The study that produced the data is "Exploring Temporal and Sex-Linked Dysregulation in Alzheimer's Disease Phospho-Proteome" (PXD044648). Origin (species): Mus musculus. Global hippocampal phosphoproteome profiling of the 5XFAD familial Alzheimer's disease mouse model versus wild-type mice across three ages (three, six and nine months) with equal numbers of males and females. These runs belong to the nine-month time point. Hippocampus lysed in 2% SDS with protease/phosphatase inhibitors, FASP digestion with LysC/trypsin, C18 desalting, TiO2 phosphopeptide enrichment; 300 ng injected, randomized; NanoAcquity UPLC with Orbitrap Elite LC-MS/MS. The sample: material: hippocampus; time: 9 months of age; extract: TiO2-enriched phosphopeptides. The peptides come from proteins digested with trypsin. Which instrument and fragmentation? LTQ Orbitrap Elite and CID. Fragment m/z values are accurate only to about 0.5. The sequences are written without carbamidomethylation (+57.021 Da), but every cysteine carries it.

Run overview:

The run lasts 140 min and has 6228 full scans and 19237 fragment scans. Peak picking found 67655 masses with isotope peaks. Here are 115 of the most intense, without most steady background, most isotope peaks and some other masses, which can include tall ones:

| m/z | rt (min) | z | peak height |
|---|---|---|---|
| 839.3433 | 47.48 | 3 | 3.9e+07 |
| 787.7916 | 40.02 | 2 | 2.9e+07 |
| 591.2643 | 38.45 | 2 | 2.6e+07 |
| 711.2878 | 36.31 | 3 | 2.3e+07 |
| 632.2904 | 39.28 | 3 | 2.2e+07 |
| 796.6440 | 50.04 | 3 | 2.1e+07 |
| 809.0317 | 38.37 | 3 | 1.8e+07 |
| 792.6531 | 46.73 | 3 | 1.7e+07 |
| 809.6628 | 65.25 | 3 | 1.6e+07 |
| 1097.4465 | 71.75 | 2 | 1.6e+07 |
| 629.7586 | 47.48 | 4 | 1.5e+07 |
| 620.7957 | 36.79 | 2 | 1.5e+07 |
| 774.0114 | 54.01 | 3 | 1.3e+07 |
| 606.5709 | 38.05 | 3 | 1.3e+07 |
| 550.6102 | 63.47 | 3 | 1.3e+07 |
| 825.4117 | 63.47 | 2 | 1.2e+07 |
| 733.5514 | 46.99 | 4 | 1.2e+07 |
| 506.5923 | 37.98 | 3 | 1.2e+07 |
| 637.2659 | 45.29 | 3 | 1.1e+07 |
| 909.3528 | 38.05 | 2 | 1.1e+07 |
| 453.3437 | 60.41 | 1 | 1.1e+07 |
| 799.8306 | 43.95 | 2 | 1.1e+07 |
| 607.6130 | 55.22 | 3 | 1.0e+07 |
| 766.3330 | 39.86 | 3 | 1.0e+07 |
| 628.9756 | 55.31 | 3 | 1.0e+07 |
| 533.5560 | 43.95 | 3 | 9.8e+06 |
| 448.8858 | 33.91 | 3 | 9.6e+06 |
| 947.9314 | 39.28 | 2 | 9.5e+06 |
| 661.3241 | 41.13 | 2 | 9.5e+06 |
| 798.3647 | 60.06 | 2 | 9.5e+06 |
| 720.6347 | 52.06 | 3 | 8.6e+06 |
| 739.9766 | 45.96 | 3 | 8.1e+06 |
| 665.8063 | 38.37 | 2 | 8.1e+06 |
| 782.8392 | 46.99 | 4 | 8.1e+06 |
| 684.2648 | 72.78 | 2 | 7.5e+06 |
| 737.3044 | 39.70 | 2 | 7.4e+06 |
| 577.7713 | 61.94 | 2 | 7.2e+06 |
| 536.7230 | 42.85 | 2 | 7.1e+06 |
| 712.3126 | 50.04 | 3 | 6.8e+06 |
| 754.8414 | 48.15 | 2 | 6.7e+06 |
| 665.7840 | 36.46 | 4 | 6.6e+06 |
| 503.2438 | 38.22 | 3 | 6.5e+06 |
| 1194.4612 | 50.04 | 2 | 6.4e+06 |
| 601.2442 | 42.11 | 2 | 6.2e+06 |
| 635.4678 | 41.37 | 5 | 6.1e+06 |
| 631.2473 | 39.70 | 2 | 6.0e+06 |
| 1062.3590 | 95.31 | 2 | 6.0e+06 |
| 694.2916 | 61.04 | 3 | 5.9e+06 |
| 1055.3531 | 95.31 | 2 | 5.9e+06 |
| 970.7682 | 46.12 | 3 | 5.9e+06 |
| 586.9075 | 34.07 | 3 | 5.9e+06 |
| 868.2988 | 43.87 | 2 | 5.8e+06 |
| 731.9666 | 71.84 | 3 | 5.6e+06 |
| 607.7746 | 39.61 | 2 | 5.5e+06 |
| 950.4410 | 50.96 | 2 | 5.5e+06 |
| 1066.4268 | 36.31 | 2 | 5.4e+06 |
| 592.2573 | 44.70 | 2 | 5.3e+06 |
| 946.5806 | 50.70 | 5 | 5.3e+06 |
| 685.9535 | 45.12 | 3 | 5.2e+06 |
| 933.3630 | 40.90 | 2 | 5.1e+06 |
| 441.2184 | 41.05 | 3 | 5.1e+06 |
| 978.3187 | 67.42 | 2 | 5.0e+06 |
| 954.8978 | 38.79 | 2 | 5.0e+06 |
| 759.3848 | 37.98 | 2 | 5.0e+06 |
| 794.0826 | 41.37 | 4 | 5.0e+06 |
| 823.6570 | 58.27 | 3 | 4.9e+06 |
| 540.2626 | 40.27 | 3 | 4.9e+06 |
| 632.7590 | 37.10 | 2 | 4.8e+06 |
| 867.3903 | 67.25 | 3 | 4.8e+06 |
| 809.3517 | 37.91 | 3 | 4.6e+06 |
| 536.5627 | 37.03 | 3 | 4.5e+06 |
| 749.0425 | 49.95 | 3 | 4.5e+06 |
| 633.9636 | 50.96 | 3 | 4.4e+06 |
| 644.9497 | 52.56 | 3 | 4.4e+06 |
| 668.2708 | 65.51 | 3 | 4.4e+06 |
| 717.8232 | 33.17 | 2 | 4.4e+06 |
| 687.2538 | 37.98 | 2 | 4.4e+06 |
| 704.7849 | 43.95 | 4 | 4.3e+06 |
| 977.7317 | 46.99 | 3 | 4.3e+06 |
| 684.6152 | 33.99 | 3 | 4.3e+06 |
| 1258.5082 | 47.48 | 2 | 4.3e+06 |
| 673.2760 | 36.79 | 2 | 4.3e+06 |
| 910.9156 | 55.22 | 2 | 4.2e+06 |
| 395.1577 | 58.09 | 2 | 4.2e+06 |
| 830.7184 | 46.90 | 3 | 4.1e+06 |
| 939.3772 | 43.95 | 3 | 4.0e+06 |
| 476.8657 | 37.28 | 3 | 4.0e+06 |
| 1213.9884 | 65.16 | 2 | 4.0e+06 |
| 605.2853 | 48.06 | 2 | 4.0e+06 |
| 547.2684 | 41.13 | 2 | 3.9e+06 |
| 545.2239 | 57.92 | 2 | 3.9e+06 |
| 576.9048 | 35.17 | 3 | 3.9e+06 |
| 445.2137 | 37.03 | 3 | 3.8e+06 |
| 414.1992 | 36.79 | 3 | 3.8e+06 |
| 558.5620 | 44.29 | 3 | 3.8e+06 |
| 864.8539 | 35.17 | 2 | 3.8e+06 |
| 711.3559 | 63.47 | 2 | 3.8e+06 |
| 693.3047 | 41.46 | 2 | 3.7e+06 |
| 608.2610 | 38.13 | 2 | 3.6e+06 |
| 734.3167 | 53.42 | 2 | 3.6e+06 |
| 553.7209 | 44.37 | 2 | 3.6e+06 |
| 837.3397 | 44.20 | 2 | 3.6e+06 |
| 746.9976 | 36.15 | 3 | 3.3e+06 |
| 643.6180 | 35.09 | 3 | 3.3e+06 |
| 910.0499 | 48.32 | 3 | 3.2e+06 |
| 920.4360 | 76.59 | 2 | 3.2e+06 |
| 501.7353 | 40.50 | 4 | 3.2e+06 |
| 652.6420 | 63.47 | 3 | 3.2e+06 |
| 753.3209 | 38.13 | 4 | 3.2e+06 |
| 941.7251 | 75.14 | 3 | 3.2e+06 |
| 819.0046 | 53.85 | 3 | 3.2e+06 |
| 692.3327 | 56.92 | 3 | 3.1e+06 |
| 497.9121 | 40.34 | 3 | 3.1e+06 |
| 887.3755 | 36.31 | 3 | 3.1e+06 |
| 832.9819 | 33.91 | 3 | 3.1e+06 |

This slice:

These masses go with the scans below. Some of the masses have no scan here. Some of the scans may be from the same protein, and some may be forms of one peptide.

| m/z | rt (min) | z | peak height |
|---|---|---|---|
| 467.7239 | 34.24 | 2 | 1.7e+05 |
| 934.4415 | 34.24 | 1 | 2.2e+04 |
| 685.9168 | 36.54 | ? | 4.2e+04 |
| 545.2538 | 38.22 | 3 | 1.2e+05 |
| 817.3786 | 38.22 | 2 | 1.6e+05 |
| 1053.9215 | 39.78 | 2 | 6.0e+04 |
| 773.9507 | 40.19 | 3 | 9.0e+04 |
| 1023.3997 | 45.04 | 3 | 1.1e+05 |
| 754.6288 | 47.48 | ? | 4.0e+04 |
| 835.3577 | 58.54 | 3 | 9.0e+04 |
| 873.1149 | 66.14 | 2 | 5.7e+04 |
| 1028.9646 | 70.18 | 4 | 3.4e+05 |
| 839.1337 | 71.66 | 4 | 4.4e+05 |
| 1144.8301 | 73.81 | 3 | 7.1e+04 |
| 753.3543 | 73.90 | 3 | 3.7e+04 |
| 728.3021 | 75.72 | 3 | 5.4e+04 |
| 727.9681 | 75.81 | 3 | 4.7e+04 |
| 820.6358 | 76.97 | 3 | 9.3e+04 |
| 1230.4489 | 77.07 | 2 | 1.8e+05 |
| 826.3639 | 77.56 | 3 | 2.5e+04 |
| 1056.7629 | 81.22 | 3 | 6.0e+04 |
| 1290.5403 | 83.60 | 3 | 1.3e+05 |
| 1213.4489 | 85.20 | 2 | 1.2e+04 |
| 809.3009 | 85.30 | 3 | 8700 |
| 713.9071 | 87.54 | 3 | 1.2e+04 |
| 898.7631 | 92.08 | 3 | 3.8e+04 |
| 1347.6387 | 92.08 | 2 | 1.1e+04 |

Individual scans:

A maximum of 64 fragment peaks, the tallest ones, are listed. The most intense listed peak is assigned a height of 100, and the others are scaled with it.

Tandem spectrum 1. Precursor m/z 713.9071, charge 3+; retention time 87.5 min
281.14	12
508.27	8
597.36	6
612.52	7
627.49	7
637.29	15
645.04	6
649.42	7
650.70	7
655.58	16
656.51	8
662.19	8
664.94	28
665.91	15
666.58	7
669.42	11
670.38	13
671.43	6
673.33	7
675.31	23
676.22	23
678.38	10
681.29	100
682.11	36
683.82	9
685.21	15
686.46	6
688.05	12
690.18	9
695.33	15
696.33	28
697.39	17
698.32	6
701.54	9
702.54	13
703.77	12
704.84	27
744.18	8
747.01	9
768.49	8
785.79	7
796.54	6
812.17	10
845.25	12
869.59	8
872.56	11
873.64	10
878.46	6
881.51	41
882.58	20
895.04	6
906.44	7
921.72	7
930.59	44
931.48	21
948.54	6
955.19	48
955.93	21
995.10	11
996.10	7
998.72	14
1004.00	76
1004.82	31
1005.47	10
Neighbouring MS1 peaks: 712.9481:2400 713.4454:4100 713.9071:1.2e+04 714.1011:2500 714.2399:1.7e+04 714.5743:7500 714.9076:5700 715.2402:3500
ID: KEES(ph)EES(ph)EDDM(ox)GFGLFD
Est. probability: 99%
Protein: Large ribosomal subunit protein P1 (Rplp1, P47955)
What each peak is: y2 (281.14) | b9^2 (612.52) | y6-18 (637.29) | precursor-98^3 (681.29) | b13-98^2 (796.54) | b6 (812.17) | b13^2 (845.25) | b15-98^2 (881.51) | b15^2 (930.59) | b16-98^2 (955.19) | b16^2 (1004.00)

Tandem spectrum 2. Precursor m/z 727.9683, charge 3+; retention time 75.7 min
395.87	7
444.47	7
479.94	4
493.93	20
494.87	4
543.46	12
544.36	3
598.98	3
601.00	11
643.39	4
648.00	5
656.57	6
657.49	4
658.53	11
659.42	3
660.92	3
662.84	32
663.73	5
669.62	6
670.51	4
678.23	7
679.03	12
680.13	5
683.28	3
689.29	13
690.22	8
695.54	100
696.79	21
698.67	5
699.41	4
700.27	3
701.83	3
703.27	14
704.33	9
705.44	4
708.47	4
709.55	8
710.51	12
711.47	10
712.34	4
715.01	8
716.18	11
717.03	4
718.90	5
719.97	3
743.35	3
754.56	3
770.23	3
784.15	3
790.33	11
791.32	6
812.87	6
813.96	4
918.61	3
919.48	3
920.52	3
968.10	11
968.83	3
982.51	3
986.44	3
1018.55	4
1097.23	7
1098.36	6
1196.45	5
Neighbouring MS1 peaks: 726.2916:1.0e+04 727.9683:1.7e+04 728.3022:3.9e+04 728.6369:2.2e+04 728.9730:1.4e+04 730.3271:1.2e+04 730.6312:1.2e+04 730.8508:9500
ID: RGHYEFPVVDDLS(ph)S(ph)GDTK
Est. probability: 85%
Other contenders: RGHYEFPVVDDLSS(ph)GDT(ph)K - 5%; RGHYEFPVVDDLS(ph)SGDT(ph)K - 5%
The fragments leave the site open.
Protein: UPF0606 protein KIAA1549 (Kiaa1549, Q68FD9)
What each peak is, assuming the first: b8^2 (493.93) | b9^2 (543.46) | b10^2 (601.00) | b5 (643.39) | b11^2 (658.53) | precursor-98^3 (695.54) | y12^2 (696.79) | b12^2 (715.01) | b6 (790.33) | b6 13C (791.32) | b16^2 (968.10) | b8 (986.44) | b17^2 (1018.55) | y9 (1097.23) | y10 (1196.45)

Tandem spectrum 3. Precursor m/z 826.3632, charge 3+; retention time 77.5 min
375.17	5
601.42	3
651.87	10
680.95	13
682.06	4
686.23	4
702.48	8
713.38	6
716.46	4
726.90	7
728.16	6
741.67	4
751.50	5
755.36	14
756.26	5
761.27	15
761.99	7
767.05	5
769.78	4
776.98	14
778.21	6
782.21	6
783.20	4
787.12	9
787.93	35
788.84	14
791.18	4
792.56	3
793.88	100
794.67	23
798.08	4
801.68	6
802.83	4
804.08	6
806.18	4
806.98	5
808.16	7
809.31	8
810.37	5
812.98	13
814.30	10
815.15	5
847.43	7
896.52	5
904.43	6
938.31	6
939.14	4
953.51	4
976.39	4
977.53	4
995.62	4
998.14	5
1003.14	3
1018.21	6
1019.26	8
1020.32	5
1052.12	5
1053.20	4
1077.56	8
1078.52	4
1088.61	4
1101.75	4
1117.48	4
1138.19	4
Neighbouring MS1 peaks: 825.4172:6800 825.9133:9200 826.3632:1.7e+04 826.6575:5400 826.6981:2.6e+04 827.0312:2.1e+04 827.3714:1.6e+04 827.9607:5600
ID: SRQSLNS(ph)PS(ph)PGETEMDLLVTR
Est. probability: 98%
Protein: RIKEN cDNA D430041D05 gene (D430041D05Rik, A0A2R8VKG2)
What each peak is: y3 (375.17) | y5 (601.42) | b12-98^2 (651.87) | y12^2 (680.95) | b6 (686.23) | b13-98^2 (702.48) | y6 (716.46) | b7-98 or y13-18^2 (755.36) | b14-98^2 (767.05) | precursor-98^3 (793.88) | y14^2 (812.98) | y15^2 (896.52) | y16^2 (953.51) | y8 (976.39) | b18-98^2 (1003.14) | y9 (1077.56) | y9 13C (1078.52)

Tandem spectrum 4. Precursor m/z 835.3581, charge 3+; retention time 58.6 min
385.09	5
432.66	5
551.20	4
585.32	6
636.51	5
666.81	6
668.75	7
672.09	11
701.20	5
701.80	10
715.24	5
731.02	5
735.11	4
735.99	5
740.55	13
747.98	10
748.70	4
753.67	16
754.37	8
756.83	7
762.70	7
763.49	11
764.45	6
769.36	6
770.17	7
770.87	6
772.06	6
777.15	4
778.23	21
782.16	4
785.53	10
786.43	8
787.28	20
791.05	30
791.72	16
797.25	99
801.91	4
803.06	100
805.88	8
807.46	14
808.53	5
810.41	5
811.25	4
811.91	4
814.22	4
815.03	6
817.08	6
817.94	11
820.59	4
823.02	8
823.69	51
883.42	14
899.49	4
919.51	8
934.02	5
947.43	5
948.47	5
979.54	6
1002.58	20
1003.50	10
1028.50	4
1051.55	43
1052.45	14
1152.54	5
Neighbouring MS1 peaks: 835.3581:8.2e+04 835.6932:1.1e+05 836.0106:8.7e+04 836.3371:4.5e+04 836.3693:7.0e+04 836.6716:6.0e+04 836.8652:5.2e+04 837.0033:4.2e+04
ID: LSTTPS(ph)PTNS(ph)LHEDGVDDFRR
Est. probability: 85%
Other contenders: LSTTPS(ph)PT(ph)NSLHEDGVDDFRR - 5%
The fragments leave the site open.
Protein: TOX high mobility group box family member 4 (Tox4, Q8BU11)
What each peak is, assuming the first: y12^2 or b13^2 (763.49) | precursor-98^3 (803.06) | y6 (807.46) | y6 13C (808.53) | y15^2 (919.51) | y17^2 (1051.55) | y19^2 (1152.54)

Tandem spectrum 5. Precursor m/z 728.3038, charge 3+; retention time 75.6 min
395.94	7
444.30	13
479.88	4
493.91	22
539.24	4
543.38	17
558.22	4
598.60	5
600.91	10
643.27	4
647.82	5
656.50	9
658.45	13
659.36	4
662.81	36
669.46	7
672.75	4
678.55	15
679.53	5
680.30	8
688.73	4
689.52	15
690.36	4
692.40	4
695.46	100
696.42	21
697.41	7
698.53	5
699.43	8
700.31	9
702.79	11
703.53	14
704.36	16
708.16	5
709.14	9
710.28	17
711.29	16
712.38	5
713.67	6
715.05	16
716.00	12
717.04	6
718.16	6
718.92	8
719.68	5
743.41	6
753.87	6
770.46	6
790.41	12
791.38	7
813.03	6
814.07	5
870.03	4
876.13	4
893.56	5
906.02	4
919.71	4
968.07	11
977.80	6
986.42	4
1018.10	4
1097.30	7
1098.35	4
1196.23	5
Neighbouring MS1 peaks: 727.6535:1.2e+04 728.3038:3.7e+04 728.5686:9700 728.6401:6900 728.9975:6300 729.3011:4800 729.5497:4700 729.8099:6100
ID: RGHYEFPVVDDLS(ph)S(ph)GDTK with an M+1 precursor
Est. probability: 55%
Other contenders: RGHYEFPVVDDLSS(ph)GDT(ph)K with an M+1 precursor - 20%; RGHYEFPVVDDLS(ph)SGDT(ph)K with an M+1 precursor - 20%
The fragments leave the site open.
Protein: UPF0606 protein KIAA1549 (Kiaa1549, Q68FD9)
What each peak is, assuming the first: b7^2 (444.30) | b8^2 (493.91) | b9^2 (543.38) | b10^2 (600.91) | b5 (643.27) | y12-98^2 (647.82) | b11^2 (658.45) | precursor-98^3 (695.46) | b12^2 (715.05) | y13^2 (770.46) | b6 (790.41) | b6 13C (791.38) | b16^2 (968.07) | b8 (986.42) | y9 (1097.30)

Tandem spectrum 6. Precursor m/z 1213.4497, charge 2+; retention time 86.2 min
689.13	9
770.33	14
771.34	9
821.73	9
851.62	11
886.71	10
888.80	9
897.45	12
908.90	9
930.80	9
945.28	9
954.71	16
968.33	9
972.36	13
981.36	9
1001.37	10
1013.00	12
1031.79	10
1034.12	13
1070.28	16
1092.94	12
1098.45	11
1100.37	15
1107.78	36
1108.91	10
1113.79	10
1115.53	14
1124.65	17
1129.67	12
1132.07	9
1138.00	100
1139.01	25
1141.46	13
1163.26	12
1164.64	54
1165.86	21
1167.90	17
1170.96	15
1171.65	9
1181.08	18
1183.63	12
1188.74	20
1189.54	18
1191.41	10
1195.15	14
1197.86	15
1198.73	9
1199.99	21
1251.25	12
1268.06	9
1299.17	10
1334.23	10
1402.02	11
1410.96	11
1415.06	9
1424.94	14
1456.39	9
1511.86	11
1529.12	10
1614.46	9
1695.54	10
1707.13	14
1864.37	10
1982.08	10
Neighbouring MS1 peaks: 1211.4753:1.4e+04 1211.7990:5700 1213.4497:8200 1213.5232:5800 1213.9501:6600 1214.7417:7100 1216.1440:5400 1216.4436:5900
ID: (ac)-MLDPS(ph)SSEEES(ph)DEILEEER
Est. probability: 30%
Other contenders: (ac)-MLDPSSS(ph)EEES(ph)DEILEEER - 30%; (ac)-MLDPSS(ph)SEEES(ph)DEILEEER - 25%
The fragments leave the site open.
Protein: Calcium-dependent secretion activator 1 (Cadps, Q80TJ1)
What each peak is, assuming the first: y6-18 (770.33) | y16^2 (1013.00) | y17^2 or a9 (1070.28) | b9 (1098.45) | precursor-98^2 (1164.64)

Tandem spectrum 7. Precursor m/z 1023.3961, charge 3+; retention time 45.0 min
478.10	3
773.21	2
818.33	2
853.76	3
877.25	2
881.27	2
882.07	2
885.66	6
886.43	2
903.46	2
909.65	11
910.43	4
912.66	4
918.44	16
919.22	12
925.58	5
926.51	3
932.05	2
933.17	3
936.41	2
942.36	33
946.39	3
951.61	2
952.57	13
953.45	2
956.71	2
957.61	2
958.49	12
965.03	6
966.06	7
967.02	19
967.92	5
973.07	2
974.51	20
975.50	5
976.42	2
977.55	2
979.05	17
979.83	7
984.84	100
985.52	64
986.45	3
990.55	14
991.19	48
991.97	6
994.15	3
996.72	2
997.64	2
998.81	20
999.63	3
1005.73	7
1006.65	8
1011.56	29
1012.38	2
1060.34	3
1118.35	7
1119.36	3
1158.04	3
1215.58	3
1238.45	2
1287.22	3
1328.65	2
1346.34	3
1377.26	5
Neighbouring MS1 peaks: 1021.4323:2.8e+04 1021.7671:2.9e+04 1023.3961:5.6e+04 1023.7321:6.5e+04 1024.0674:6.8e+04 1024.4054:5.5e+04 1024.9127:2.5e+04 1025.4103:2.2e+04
ID: EDAPPEDKES(ph)ESEAKLDGETAS(ph)DSESR
Est. probability: 45%
Other contenders: EDAPPEDKESES(ph)EAKLDGETAS(ph)DSESR - 15%; EDAPPEDKES(ph)ESEAKLDGET(ph)ASDSESR - 10%; EDAPPEDKES(ph)ESEAKLDGETASDS(ph)ESR - 10%
The fragments leave the site open.
Protein: Phosphatidate cytidylyltransferase 2 (Cds2, Q99L43), if the peptide is right
What each peak is, assuming the first: y4 (478.10) | b16-18^2 or y25-98^3 (909.65) | b16^2 or y24^3 (918.44) | y25^3 (942.36) | b17-18^2 (967.02) | y26-18^3 (974.51) | precursor-98^3 (991.19) | b9 (1011.56) | b9 13C (1012.38) | y10 (1118.35) | y20^2 (1158.04) | y24^2 (1377.26)

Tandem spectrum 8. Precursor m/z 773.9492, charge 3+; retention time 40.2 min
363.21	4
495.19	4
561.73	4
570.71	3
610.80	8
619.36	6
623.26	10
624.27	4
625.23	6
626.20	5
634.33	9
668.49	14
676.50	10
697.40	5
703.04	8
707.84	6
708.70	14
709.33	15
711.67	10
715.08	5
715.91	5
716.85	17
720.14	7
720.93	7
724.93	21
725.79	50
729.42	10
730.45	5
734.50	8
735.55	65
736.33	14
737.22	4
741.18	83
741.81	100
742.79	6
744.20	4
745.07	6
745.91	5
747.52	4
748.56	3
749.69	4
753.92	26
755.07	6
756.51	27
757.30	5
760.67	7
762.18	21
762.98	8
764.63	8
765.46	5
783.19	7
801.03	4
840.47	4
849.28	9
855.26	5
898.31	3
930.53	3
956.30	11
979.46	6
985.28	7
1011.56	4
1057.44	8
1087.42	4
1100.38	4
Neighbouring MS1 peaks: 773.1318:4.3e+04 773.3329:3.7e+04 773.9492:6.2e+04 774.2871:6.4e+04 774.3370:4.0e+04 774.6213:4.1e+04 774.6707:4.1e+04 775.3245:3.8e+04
ID: KKGS(ph)LDS(ph)DNDDSDCPYSEK
Est. probability: 90%
Protein: Electrogenic sodium bicarbonate cotransporter 1 (Slc4a4, O88343)
What each peak is: y3 (363.21) | b10-98^2 (561.73) | b10^2 (610.80) | b11-98^2 (619.36) | y5 (623.26) | y5 13C (624.27) | b11^2 (668.49) | b6 (709.33) | b12^2 (711.67) | precursor-98^3 (741.18) | y6 (783.19) | b14^2 or b15-98^2 (849.28) | y7 (898.31) | b16-98^2 (930.53) | b16^2 (979.46) | y8 (985.28) | y9 (1100.38)

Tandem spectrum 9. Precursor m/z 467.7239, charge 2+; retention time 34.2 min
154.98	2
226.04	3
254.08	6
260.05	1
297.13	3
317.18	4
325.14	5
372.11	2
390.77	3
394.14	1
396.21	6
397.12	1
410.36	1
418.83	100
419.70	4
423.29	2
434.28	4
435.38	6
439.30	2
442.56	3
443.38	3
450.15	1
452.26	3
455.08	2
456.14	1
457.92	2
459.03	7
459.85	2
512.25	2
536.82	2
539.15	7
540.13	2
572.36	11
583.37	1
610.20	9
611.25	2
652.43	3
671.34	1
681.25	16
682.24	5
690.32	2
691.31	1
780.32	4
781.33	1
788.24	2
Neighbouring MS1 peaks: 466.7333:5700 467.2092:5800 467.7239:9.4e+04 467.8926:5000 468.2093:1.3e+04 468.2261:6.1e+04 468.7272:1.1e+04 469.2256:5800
ID: GPVAAS(ph)PQK
Est. probability: 99%
Protein: A-kinase anchor protein 5 (Akap5, D3YVF0)
What each peak is: a3 (226.04) | b3 (254.08) | b4 (325.14) | y3 (372.11) | b5 (396.21) | b5 13C (397.12) | precursor-98^2 (418.83) | y5-98 (512.25) | y4 (539.15) | y4 13C (540.13) | y6-98 (583.37) | y5 (610.20) | y5 13C (611.25) | y6 (681.25) | b8-98 (690.32) | y7 (780.32) | y7 13C (781.33)

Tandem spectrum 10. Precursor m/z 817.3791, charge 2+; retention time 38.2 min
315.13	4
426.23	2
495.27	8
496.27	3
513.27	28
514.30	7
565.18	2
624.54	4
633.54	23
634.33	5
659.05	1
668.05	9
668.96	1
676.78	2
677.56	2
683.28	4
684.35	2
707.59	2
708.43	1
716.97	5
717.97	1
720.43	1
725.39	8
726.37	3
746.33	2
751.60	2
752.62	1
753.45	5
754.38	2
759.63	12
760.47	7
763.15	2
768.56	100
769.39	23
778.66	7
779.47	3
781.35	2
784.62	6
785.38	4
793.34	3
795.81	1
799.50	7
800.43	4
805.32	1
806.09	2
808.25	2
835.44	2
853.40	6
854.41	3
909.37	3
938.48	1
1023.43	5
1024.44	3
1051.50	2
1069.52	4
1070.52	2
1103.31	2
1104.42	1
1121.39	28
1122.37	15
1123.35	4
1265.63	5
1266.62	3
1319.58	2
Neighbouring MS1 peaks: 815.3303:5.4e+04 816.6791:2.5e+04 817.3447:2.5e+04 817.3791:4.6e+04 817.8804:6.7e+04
ID: SNS(ph)PVSEKPDPTPAK
Est. probability: 95%
Protein: Protein kinase C binding protein 1 (Zmynd8, Q80Y82)
What each peak is: y3 (315.13) | y5-18 (495.27) | y5 (513.27) | y5 13C (514.30) | b5 (565.18) | y12^2 (633.54) | y13-98^2 (668.05) | b7-98 (683.28) | b7-98 13C (684.35) | y13^2 (716.97) | y7 (725.39) | y7 13C (726.37) | precursor-98^2 (768.56) | y8 (853.40) | y8 13C (854.41) | b8 (909.37) | b10-98 (1023.43) | b10-98 13C (1024.44) | y10 (1069.52) | y10 13C (1070.52) | b10 (1121.39) | b10 13C (1122.37) | y12 (1265.63) | y12 13C (1266.62)

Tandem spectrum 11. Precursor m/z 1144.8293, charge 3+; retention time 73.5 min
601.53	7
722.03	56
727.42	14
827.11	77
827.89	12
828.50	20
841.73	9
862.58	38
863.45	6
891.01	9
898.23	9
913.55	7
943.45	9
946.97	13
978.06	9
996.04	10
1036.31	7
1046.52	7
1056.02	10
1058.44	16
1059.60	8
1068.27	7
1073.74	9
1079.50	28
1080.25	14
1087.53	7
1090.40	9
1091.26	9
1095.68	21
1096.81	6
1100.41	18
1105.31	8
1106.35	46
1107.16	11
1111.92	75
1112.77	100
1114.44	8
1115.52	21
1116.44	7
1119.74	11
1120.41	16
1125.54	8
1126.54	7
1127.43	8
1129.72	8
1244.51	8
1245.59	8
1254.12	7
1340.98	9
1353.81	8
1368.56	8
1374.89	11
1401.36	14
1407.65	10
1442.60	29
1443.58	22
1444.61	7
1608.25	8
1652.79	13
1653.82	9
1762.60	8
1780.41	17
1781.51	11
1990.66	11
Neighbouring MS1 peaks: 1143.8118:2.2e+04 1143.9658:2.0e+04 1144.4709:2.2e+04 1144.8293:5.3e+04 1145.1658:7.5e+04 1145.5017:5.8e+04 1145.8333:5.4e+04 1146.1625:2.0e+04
ID: LDGETAS(ph)DSES(ph)RAETAPLPTSVDDTPEVLNR
Est. probability: 35%
Other contenders: LDGETAS(ph)DS(ph)ESRAETAPLPTSVDDTPEVLNR - 15%; LDGET(ph)ASDSES(ph)RAETAPLPTSVDDTPEVLNR - 15%; LDGETASDS(ph)ES(ph)RAETAPLPTSVDDTPEVLNR - 10%
The fragments leave the site open.
Protein: Phosphatidate cytidylyltransferase 2 (Cds2, Q99L43), if the peptide is right
What each peak is, assuming the first: y13^2 (722.03) | y6 (727.42) | y15^2 (827.11) | y7 (828.50) | b16-98^2 (841.73) | y16^2 (862.58) | b16^2 (891.01) | y8 (943.45) | b18-98^2 (946.97) | b18^2 (996.04) | y9 (1058.44) | y9 13C (1059.60) | precursor-98^3 (1111.92) | y21-98^2 (1125.54) | y11 (1244.51) | b23^2 (1245.59) | b24-98^2 (1254.12) | b25^2 (1353.81) | y25-98^2 (1374.89) | y13 (1442.60) | y13 13C (1443.58) | b14 (1608.25) | y15 (1652.79) | y15 13C (1653.82) | b16-18 (1762.60) | b16 (1780.41) | b16 13C (1781.51) | b18 (1990.66)

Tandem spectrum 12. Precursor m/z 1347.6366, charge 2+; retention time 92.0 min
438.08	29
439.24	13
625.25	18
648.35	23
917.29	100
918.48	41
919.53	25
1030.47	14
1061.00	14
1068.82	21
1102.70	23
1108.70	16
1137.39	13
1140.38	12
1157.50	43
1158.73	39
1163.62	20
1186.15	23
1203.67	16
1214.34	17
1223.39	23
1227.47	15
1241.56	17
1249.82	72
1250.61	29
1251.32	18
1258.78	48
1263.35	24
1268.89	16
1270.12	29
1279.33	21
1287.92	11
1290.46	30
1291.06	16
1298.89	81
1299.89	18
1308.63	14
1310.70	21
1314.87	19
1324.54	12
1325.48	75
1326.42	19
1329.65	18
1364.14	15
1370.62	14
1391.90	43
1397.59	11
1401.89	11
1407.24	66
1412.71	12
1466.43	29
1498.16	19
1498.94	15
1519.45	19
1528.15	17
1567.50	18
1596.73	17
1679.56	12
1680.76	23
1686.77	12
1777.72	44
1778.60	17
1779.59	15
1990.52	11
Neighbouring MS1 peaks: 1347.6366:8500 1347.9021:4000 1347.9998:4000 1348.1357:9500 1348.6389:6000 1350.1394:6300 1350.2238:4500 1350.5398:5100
ID: GIPLPTGDT(ph)S(ph)PEPELLPGDPLPPPK
Est. probability: 60%
Other contenders: GIPLPT(ph)GDTS(ph)PEPELLPGDPLPPPK - 20%
The fragments leave the site open.
Protein: Eukaryotic translation initiation factor 3 subunit G (Eif3g, Q9Z1D1)
What each peak is, assuming the first: y6 (648.35) | y9 (917.29) | y9 13C (918.48) | y10 (1030.47) | y21-98^2 or y20^2 (1108.70) | y21^2 (1157.50) | b12-98 (1227.47) | y24-98^2 (1270.12) | precursor-98^2 (1298.89) | b13-98 (1324.54) | b12 (1325.48) | b12 13C (1326.42) | b16 (1777.72) | b16 13C (1778.60)

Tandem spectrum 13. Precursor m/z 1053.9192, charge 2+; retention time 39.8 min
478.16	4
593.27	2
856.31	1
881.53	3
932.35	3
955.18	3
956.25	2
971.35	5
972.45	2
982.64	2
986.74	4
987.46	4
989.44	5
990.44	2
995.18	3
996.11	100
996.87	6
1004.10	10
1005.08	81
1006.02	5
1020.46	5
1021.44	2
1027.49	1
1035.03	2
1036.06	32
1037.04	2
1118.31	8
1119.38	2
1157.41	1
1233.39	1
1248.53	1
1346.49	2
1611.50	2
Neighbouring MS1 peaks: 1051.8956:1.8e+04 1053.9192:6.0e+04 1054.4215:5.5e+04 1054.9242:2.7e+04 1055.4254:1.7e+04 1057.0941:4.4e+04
ID: ESESEAKLDGETAS(ph)DSESR
Est. probability: 50%
Other contenders: ESESEAKLDGET(ph)ASDSESR - 40%
The fragments leave the site open.
Protein: Phosphatidate cytidylyltransferase 2 (Cds2, Q99L43)
What each peak is, assuming the first: y4 (478.16) | y5 (593.27) | y16^2 (881.53) | y8 (932.35) | b9-18 (971.35) | b9 (989.44) | b9 13C (990.44) | precursor-98^2 (1005.08) | y10-98 (1020.46) | y10-98 13C (1021.44) | y10 (1118.31) | y10 13C (1119.38) | y12-98 (1248.53)

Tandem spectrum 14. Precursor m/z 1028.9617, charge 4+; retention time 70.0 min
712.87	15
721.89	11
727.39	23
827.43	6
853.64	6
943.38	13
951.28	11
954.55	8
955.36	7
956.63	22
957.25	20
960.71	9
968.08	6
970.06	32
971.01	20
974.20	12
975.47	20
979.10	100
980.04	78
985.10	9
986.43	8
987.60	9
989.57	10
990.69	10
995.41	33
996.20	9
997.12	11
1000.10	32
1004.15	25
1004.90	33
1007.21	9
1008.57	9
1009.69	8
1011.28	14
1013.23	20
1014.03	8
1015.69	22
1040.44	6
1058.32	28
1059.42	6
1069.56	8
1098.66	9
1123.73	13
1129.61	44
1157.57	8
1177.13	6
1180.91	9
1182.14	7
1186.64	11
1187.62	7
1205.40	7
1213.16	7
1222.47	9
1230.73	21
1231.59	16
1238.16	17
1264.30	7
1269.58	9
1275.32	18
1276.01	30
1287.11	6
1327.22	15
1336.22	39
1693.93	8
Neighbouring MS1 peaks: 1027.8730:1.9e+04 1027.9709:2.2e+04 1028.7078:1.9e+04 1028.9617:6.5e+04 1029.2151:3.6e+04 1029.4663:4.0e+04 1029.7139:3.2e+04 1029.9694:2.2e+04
ID: ESES(ph)EAKLDGETASDSESRAETAPLPTSVDDTPEVLNR
Est. probability: 20%
Other contenders: ES(ph)ESEAKLDGETASDSESRAETAPLPTSVDDTPEVLNR - 15%; ESESEAKLDGETAS(ph)DSESRAETAPLPTSVDDTPEVLNR - 15%; ESESEAKLDGETASDS(ph)ESRAETAPLPTSVDDTPEVLNR - 15%
The fragments leave the site open.
Protein: Phosphatidate cytidylyltransferase 2 (Cds2, Q99L43), if the peptide is right
What each peak is, assuming the first: y13^2 or y20-18^3 (721.89) | y6 (727.39) | y8 (943.38) | b27^3 (957.25) | precursor-98^4 (1004.90) | y19^2 or b29-18^3 (1013.23) | y29^3 (1015.69) | y9-18 (1040.44) | y9 (1058.32) | y9 13C (1059.42) | b32^3 (1129.61) | y10 (1157.57) | b24-98^2 or b23^2 (1230.73) | b25-98^2 (1287.11) | b25^2 (1336.22) | b32^2 (1693.93)

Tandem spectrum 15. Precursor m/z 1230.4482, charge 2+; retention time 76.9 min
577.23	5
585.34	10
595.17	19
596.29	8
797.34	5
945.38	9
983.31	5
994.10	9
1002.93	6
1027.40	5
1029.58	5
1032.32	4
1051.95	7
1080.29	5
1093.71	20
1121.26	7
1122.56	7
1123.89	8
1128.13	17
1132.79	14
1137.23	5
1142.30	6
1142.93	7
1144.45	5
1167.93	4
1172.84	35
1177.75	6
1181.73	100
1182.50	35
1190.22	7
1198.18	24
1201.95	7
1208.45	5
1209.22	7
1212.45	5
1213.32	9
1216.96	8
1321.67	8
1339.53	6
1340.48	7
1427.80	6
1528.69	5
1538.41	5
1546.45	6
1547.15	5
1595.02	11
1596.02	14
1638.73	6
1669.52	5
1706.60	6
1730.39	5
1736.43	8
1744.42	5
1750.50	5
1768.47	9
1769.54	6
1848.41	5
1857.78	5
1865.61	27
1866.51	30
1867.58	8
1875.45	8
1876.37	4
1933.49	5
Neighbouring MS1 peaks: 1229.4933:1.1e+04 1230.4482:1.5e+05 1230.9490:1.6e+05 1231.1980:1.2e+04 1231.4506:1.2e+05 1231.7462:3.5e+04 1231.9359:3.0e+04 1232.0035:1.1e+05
ID: SVIEGVDEDS(ph)DLS(ph)DDEPSAYSA
Est. probability: 65%
Other contenders: S(ph)VIEGVDEDSDLS(ph)DDEPSAYSA - 25%
The fragments leave the site open.
Protein: Lysosomal cobalamin transport escort protein LMBD1 (Lmbrd1, Q8K0B2)
What each peak is, assuming the first: y6-18 (577.23) | b6 (585.34) | y6 (595.17) | y6 13C (596.29) | y10 (1121.26) | precursor-98^2 (1181.73) | b11-18 (1208.45) | b12 (1339.53) | b12 13C (1340.48) | b15 (1736.43) | b16 (1865.61) | b16 13C (1866.51) | y16 (1875.45) | y16 13C (1876.37) | y18-98 (1933.49)

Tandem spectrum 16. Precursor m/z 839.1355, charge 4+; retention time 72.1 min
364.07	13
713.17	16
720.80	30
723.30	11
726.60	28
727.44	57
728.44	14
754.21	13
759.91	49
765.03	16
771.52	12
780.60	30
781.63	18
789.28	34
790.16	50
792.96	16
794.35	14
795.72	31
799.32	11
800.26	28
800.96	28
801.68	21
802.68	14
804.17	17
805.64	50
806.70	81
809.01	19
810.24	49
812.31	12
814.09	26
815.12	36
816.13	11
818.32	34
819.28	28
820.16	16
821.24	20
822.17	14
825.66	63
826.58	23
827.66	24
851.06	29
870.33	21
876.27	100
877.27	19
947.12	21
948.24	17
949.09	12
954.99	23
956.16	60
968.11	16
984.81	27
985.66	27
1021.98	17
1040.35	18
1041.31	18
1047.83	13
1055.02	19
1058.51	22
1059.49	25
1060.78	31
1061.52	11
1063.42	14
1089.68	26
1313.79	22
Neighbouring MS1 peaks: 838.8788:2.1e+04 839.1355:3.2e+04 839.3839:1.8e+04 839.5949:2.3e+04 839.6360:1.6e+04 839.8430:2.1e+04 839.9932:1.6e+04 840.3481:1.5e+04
ID: LDGETASDSES(ph)RAETAPLPTSVDDTPEVLNR with an M+1 precursor
Est. probability: 40%
Other contenders: LDGETASDS(ph)ESRAETAPLPTSVDDTPEVLNR with an M+1 precursor - 25%; LDGETASDSESRAET(ph)APLPTSVDDTPEVLNR with an M+1 precursor - 5%; LDGETAS(ph)DSESRAETAPLPTSVDDTPEVLNR with an M+1 precursor - 5%
The fragments leave the site open.
Protein: Phosphatidate cytidylyltransferase 2 (Cds2, Q99L43), if the peptide is right
What each peak is, assuming the first: y6 (727.44) | y6 13C (728.44) | b14^2 (765.03) | b8 (789.28) | b16^2 (851.06) | b9 (876.27) | b9 13C (877.27) | b18^2 (956.16) | b20^2 (1055.02) | y9 (1058.51) | b25^2 (1313.79)

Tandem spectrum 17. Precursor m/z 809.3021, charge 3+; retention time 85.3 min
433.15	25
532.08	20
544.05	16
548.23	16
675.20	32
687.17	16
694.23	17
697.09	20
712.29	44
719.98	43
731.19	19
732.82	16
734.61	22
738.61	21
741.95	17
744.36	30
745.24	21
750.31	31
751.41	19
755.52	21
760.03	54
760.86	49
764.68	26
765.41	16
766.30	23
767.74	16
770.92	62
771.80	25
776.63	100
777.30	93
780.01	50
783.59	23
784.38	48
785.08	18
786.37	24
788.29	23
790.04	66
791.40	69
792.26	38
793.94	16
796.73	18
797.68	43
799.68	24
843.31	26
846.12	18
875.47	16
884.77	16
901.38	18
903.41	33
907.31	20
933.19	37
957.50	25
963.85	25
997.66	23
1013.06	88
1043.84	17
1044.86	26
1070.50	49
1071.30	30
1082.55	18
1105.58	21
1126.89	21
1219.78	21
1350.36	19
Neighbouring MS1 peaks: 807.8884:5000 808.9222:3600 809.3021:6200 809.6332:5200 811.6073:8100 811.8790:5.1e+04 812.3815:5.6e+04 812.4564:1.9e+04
ID: (ac)-MLDPS(ph)SSEEES(ph)DEILEEER
Est. probability: 25%
Other contenders: (ac)-MLDPSS(ph)SEEES(ph)DEILEEER - 25%; (ac)-MLDPSSS(ph)EEES(ph)DEILEEER - 20%; (ac)-MLDPSS(ph)S(ph)EEESDEILEEER - 5%
The fragments leave the site open.
Protein: Calcium-dependent secretion activator 1 (Cadps, Q80TJ1), if the peptide is right
What each peak is, assuming the first: y3 (433.15) | y5 (675.20) | b12^2 (755.52) | b13-98^2 (770.92) | precursor-98^3 (776.63) | y6 (788.29) | y12^2 (793.94) | b15^2 (933.19) | b16^2 (997.66) | y16^2 or b17-98^2 (1013.06) | y17^2 (1070.50) | y18^2 or b18^2 (1126.89)

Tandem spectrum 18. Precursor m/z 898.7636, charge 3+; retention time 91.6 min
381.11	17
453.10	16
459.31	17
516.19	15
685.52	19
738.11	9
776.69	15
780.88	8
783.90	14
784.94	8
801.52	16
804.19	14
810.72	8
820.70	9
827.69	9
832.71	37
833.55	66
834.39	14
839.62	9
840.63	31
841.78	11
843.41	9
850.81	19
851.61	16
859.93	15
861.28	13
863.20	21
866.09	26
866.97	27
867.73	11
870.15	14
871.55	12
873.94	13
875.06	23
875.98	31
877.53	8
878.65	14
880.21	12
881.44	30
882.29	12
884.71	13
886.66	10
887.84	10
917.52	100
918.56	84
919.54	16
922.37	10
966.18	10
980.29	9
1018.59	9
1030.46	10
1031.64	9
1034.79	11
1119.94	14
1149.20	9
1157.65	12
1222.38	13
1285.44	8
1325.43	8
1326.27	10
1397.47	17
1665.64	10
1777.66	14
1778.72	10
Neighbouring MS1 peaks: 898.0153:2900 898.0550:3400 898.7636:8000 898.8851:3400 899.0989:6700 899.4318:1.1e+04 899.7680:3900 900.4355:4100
ID: GIPLPT(ph)GDTS(ph)PEPELLPGDPLPPPK
Est. probability: 65%
Other contenders: GIPLPTGDT(ph)S(ph)PEPELLPGDPLPPPK - 20%
The fragments leave the site open.
Protein: Eukaryotic translation initiation factor 3 subunit G (Eif3g, Q9Z1D1)
What each peak is, assuming the first: b4 (381.11) | y9^2 (459.31) | y13^2 (685.52) | b14^2 (776.69) | b15-98^2 (783.90) | y8 (820.70) | b15^2 (832.71) | b16-98^2 (840.63) | precursor-98^3 (866.09) | y9 (917.52) | y19^2 (1018.59) | y10 (1030.46) | y21^2 (1157.65) | b12 (1325.43) | b16 (1777.66) | b16 13C (1778.72)

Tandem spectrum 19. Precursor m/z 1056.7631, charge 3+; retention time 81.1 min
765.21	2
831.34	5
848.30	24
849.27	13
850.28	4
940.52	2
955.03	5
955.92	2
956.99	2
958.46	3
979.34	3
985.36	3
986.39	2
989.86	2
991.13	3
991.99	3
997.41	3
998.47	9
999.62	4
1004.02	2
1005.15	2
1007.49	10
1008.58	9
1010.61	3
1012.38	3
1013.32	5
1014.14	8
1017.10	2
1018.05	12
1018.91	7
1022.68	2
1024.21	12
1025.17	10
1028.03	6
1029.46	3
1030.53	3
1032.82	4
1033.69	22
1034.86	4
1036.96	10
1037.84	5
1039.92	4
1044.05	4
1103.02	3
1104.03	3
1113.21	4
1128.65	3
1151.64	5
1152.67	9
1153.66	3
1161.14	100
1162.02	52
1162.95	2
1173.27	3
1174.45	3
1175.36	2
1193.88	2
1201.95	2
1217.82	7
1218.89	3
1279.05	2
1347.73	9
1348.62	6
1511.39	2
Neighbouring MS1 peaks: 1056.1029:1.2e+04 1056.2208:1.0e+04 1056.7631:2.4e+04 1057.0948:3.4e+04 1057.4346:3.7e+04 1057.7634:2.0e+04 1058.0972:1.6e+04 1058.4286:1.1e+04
ID: NCEAPYIPEVSS(ph)PTDTSNFDVDDDCLK
Est. probability: 65%
Other contenders: NCEAPYIPEVS(ph)SPTDTSNFDVDDDCLK - 10%; NCEAPYIPEVSSPT(ph)DTSNFDVDDDCLK - 5%
The fragments leave the site open.
Protein: Serine/threonine-protein kinase MRCK alpha (Cdc42bpa, Q3UU96), if the peptide is right
What each peak is, assuming the first: y6 (765.21) | b7 (848.30) | b7 13C (849.27) | y16^2 (955.03) | y8 (979.34) | y17^2 (998.47) | precursor-98^3 (1024.21) | y20^2 (1161.14) | y23^2 (1347.73)

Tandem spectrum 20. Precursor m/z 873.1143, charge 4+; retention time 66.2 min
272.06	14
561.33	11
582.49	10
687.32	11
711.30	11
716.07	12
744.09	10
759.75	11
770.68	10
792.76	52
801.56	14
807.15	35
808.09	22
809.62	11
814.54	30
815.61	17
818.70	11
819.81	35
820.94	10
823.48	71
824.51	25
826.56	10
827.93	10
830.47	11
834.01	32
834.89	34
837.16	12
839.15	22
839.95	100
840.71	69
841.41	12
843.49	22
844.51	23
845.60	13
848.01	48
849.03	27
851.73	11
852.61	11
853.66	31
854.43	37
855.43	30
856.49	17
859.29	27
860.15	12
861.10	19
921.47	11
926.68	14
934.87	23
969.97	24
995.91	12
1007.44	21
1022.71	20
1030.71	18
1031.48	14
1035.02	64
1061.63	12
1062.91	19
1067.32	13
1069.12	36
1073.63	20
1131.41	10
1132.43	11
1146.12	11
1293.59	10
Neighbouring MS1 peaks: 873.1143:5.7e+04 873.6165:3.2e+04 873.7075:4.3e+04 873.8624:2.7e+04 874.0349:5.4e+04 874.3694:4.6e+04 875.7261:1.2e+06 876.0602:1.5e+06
ID: NGILAIEGTGSDVDDDM(ox)S(ph)GDEKQDNESNVDPR with an M+1 precursor
Est. probability: 30%
Other contenders: NGILAIEGTGS(ph)DVDDDM(ox)SGDEKQDNESNVDPR with an M+1 precursor - 25%; NGILAIEGTGSDVDDDM(ox)SGDEKQDNES(ph)NVDPR with an M+1 precursor - 20%; NGILAIEGT(ph)GSDVDDDM(ox)SGDEKQDNESNVDPR with an M+1 precursor - 5%
The fragments leave the site open.
Protein: Ubiquitin carboxyl-terminal hydrolase 9X (Usp9x, P70398), if the peptide is right
What each peak is, assuming the first: y2 (272.06) | b6 (582.49) | y6 (687.32) | b7 (711.30) | y12^2 (716.07) | precursor-98^4 (848.01) | b10 or y25^3 (926.68) | y26^3 (969.97) | y17-18^2 or y27^3 (1007.44) | y29^3 (1069.12) | y19^2 (1131.41)

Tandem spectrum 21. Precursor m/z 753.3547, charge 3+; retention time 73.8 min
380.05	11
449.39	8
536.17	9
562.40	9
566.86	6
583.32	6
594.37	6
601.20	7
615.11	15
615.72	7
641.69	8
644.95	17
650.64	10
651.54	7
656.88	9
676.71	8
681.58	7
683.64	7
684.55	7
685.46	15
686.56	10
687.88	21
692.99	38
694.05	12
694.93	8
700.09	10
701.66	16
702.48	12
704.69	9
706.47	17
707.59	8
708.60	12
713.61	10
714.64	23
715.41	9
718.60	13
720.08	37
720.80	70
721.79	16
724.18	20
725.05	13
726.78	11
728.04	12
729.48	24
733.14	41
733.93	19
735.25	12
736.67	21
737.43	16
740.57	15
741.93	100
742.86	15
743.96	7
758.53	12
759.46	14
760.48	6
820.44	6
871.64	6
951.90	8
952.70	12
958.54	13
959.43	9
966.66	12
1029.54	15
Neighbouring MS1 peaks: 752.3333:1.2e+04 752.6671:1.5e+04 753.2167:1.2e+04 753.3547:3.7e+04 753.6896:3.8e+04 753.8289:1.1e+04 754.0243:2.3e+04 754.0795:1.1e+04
ID: S(ph)STPS(ph)PERQVASIPVLSGGTK
Est. probability: 30%
Other contenders: SST(ph)PS(ph)PERQVASIPVLSGGTK - 30%; SS(ph)TPS(ph)PERQVASIPVLSGGTK - 15%
The fragments leave the site open.
Protein: Intermembrane lipid transfer protein VPS13C (Vps13c, Q8BX70), if the peptide is right
What each peak is, assuming the first: y5 (449.39) | y6 (562.40) | precursor-98^3 (720.80) | b13-18^2 (741.93) | y8 (758.53) | y9 (871.64) | y18^2 (951.90) | y10 (958.54) | y10 13C (959.43) | y11 (1029.54)

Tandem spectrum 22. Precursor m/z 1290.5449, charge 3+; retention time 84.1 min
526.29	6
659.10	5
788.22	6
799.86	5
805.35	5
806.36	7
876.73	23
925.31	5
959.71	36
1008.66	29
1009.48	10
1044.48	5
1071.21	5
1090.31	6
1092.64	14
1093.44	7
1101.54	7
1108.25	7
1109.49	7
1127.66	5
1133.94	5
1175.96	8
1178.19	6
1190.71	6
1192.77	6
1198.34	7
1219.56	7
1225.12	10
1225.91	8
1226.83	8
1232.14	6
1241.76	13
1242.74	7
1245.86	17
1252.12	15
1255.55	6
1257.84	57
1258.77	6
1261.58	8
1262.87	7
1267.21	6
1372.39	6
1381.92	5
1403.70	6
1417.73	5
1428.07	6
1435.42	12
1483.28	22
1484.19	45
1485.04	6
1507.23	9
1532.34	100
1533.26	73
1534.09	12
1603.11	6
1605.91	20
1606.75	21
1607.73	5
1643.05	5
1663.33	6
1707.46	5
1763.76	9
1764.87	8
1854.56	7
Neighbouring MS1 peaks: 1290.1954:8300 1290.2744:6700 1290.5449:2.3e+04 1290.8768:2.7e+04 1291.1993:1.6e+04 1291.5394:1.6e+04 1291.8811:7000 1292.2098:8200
ID: unknown

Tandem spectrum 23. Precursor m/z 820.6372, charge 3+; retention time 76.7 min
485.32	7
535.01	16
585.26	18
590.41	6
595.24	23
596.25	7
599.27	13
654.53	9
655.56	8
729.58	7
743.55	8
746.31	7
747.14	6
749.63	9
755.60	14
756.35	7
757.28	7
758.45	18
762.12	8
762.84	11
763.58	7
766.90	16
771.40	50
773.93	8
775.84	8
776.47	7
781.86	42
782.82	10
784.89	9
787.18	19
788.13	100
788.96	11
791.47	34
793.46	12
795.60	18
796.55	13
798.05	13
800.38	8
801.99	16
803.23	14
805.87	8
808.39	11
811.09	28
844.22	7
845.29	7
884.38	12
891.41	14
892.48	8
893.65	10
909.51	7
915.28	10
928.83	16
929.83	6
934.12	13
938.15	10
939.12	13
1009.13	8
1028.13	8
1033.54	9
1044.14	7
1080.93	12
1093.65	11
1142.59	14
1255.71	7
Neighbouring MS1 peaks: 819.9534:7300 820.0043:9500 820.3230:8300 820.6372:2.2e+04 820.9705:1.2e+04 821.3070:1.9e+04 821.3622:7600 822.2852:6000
ID: SVIEGVDEDS(ph)DLS(ph)DDEPSAYSA
Est. probability: 25%
Other contenders: S(ph)VIEGVDEDS(ph)DLSDDEPSAYSA - 15%; S(ph)VIEGVDEDSDLS(ph)DDEPSAYSA - 15%
The fragments leave the site open.
Protein: Lysosomal cobalamin transport escort protein LMBD1 (Lmbrd1, Q8K0B2), if the peptide is right
What each peak is, assuming the first: b6 (585.26) | y6 (595.24) | y6 13C (596.25) | precursor-98^3 (788.13) | b16-98^2 (884.38) | b20-98^2 (1093.65) | b20^2 (1142.59)

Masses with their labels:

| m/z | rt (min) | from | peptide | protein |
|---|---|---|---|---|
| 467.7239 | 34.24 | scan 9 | GPVAAS(ph)PQK | Akap5 |
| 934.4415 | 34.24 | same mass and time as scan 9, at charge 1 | GPVAAS(ph)PQK | Akap5 |
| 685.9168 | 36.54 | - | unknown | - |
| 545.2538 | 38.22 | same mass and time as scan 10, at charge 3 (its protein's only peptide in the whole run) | SNS(ph)PVSEKPDPTPAK | Zmynd8 (rests on one peptide) |
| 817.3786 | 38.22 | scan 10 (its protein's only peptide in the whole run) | SNS(ph)PVSEKPDPTPAK | Zmynd8 (rests on one peptide) |
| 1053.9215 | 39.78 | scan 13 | ESESEAKLDGETAS(ph)DSESR (site uncertain) | Cds2 |
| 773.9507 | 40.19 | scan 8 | KKGS(ph)LDS(ph)DNDDSDCPYSEK | Slc4a4 |
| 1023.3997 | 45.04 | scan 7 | EDAPPEDKES(ph)ESEAKLDGETAS(ph)DSESR (only a guess) | Cds2, if the peptide is right |
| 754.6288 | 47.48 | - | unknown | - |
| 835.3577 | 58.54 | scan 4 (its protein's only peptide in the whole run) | LSTTPS(ph)PTNS(ph)LHEDGVDDFRR (site uncertain) | Tox4 (rests on one peptide) |
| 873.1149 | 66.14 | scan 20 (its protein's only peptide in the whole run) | NGILAIEGTGSDVDDDM(ox)S(ph)GDEKQDNESNVDPR with an M+1 precursor (only a guess) | Usp9x, if the peptide is right (rests on one peptide) |
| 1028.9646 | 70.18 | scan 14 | ESES(ph)EAKLDGETASDSESRAETAPLPTSVDDTPEVLNR (only a guess) | Cds2, if the peptide is right |
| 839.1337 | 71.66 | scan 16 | LDGETASDSES(ph)RAETAPLPTSVDDTPEVLNR with an M+1 precursor (only a guess) | Cds2, if the peptide is right |
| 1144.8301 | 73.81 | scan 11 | LDGETAS(ph)DSES(ph)RAETAPLPTSVDDTPEVLNR (only a guess) | Cds2, if the peptide is right |
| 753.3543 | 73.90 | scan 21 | S(ph)STPS(ph)PERQVASIPVLSGGTK (only a guess) | Vps13c, if the peptide is right |
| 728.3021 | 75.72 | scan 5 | RGHYEFPVVDDLS(ph)S(ph)GDTK with an M+1 precursor (site uncertain) | Kiaa1549 |
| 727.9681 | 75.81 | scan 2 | RGHYEFPVVDDLS(ph)S(ph)GDTK (site uncertain) | Kiaa1549 |
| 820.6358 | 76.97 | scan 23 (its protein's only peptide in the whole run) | SVIEGVDEDS(ph)DLS(ph)DDEPSAYSA (only a guess) | Lmbrd1, if the peptide is right (rests on one peptide) |
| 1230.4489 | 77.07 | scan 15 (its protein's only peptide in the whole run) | SVIEGVDEDS(ph)DLS(ph)DDEPSAYSA (site uncertain) | Lmbrd1 (rests on one peptide) |
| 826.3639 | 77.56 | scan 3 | SRQSLNS(ph)PS(ph)PGETEMDLLVTR | RIKEN cDNA D430041D05 gene (A0A2R8VKG2) |
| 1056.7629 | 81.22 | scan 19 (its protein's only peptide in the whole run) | NCEAPYIPEVSS(ph)PTDTSNFDVDDDCLK (uncertain) | Cdc42bpa, if the peptide is right (rests on one peptide) |
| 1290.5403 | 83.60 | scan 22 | unknown | - |
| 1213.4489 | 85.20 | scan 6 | (ac)-MLDPS(ph)SSEEES(ph)DEILEEER (site uncertain) | Cadps |
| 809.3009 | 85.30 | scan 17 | (ac)-MLDPS(ph)SSEEES(ph)DEILEEER (only a guess) | Cadps, if the peptide is right |
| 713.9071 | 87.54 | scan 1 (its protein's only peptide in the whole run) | KEES(ph)EES(ph)EDDM(ox)GFGLFD | Rplp1 (rests on one peptide) |
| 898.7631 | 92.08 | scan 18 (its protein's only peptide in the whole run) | GIPLPT(ph)GDTS(ph)PEPELLPGDPLPPPK (site uncertain) | Eif3g (rests on one peptide) |
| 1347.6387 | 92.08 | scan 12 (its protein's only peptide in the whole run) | GIPLPTGDT(ph)S(ph)PEPELLPGDPLPPPK (site uncertain) | Eif3g (rests on one peptide) |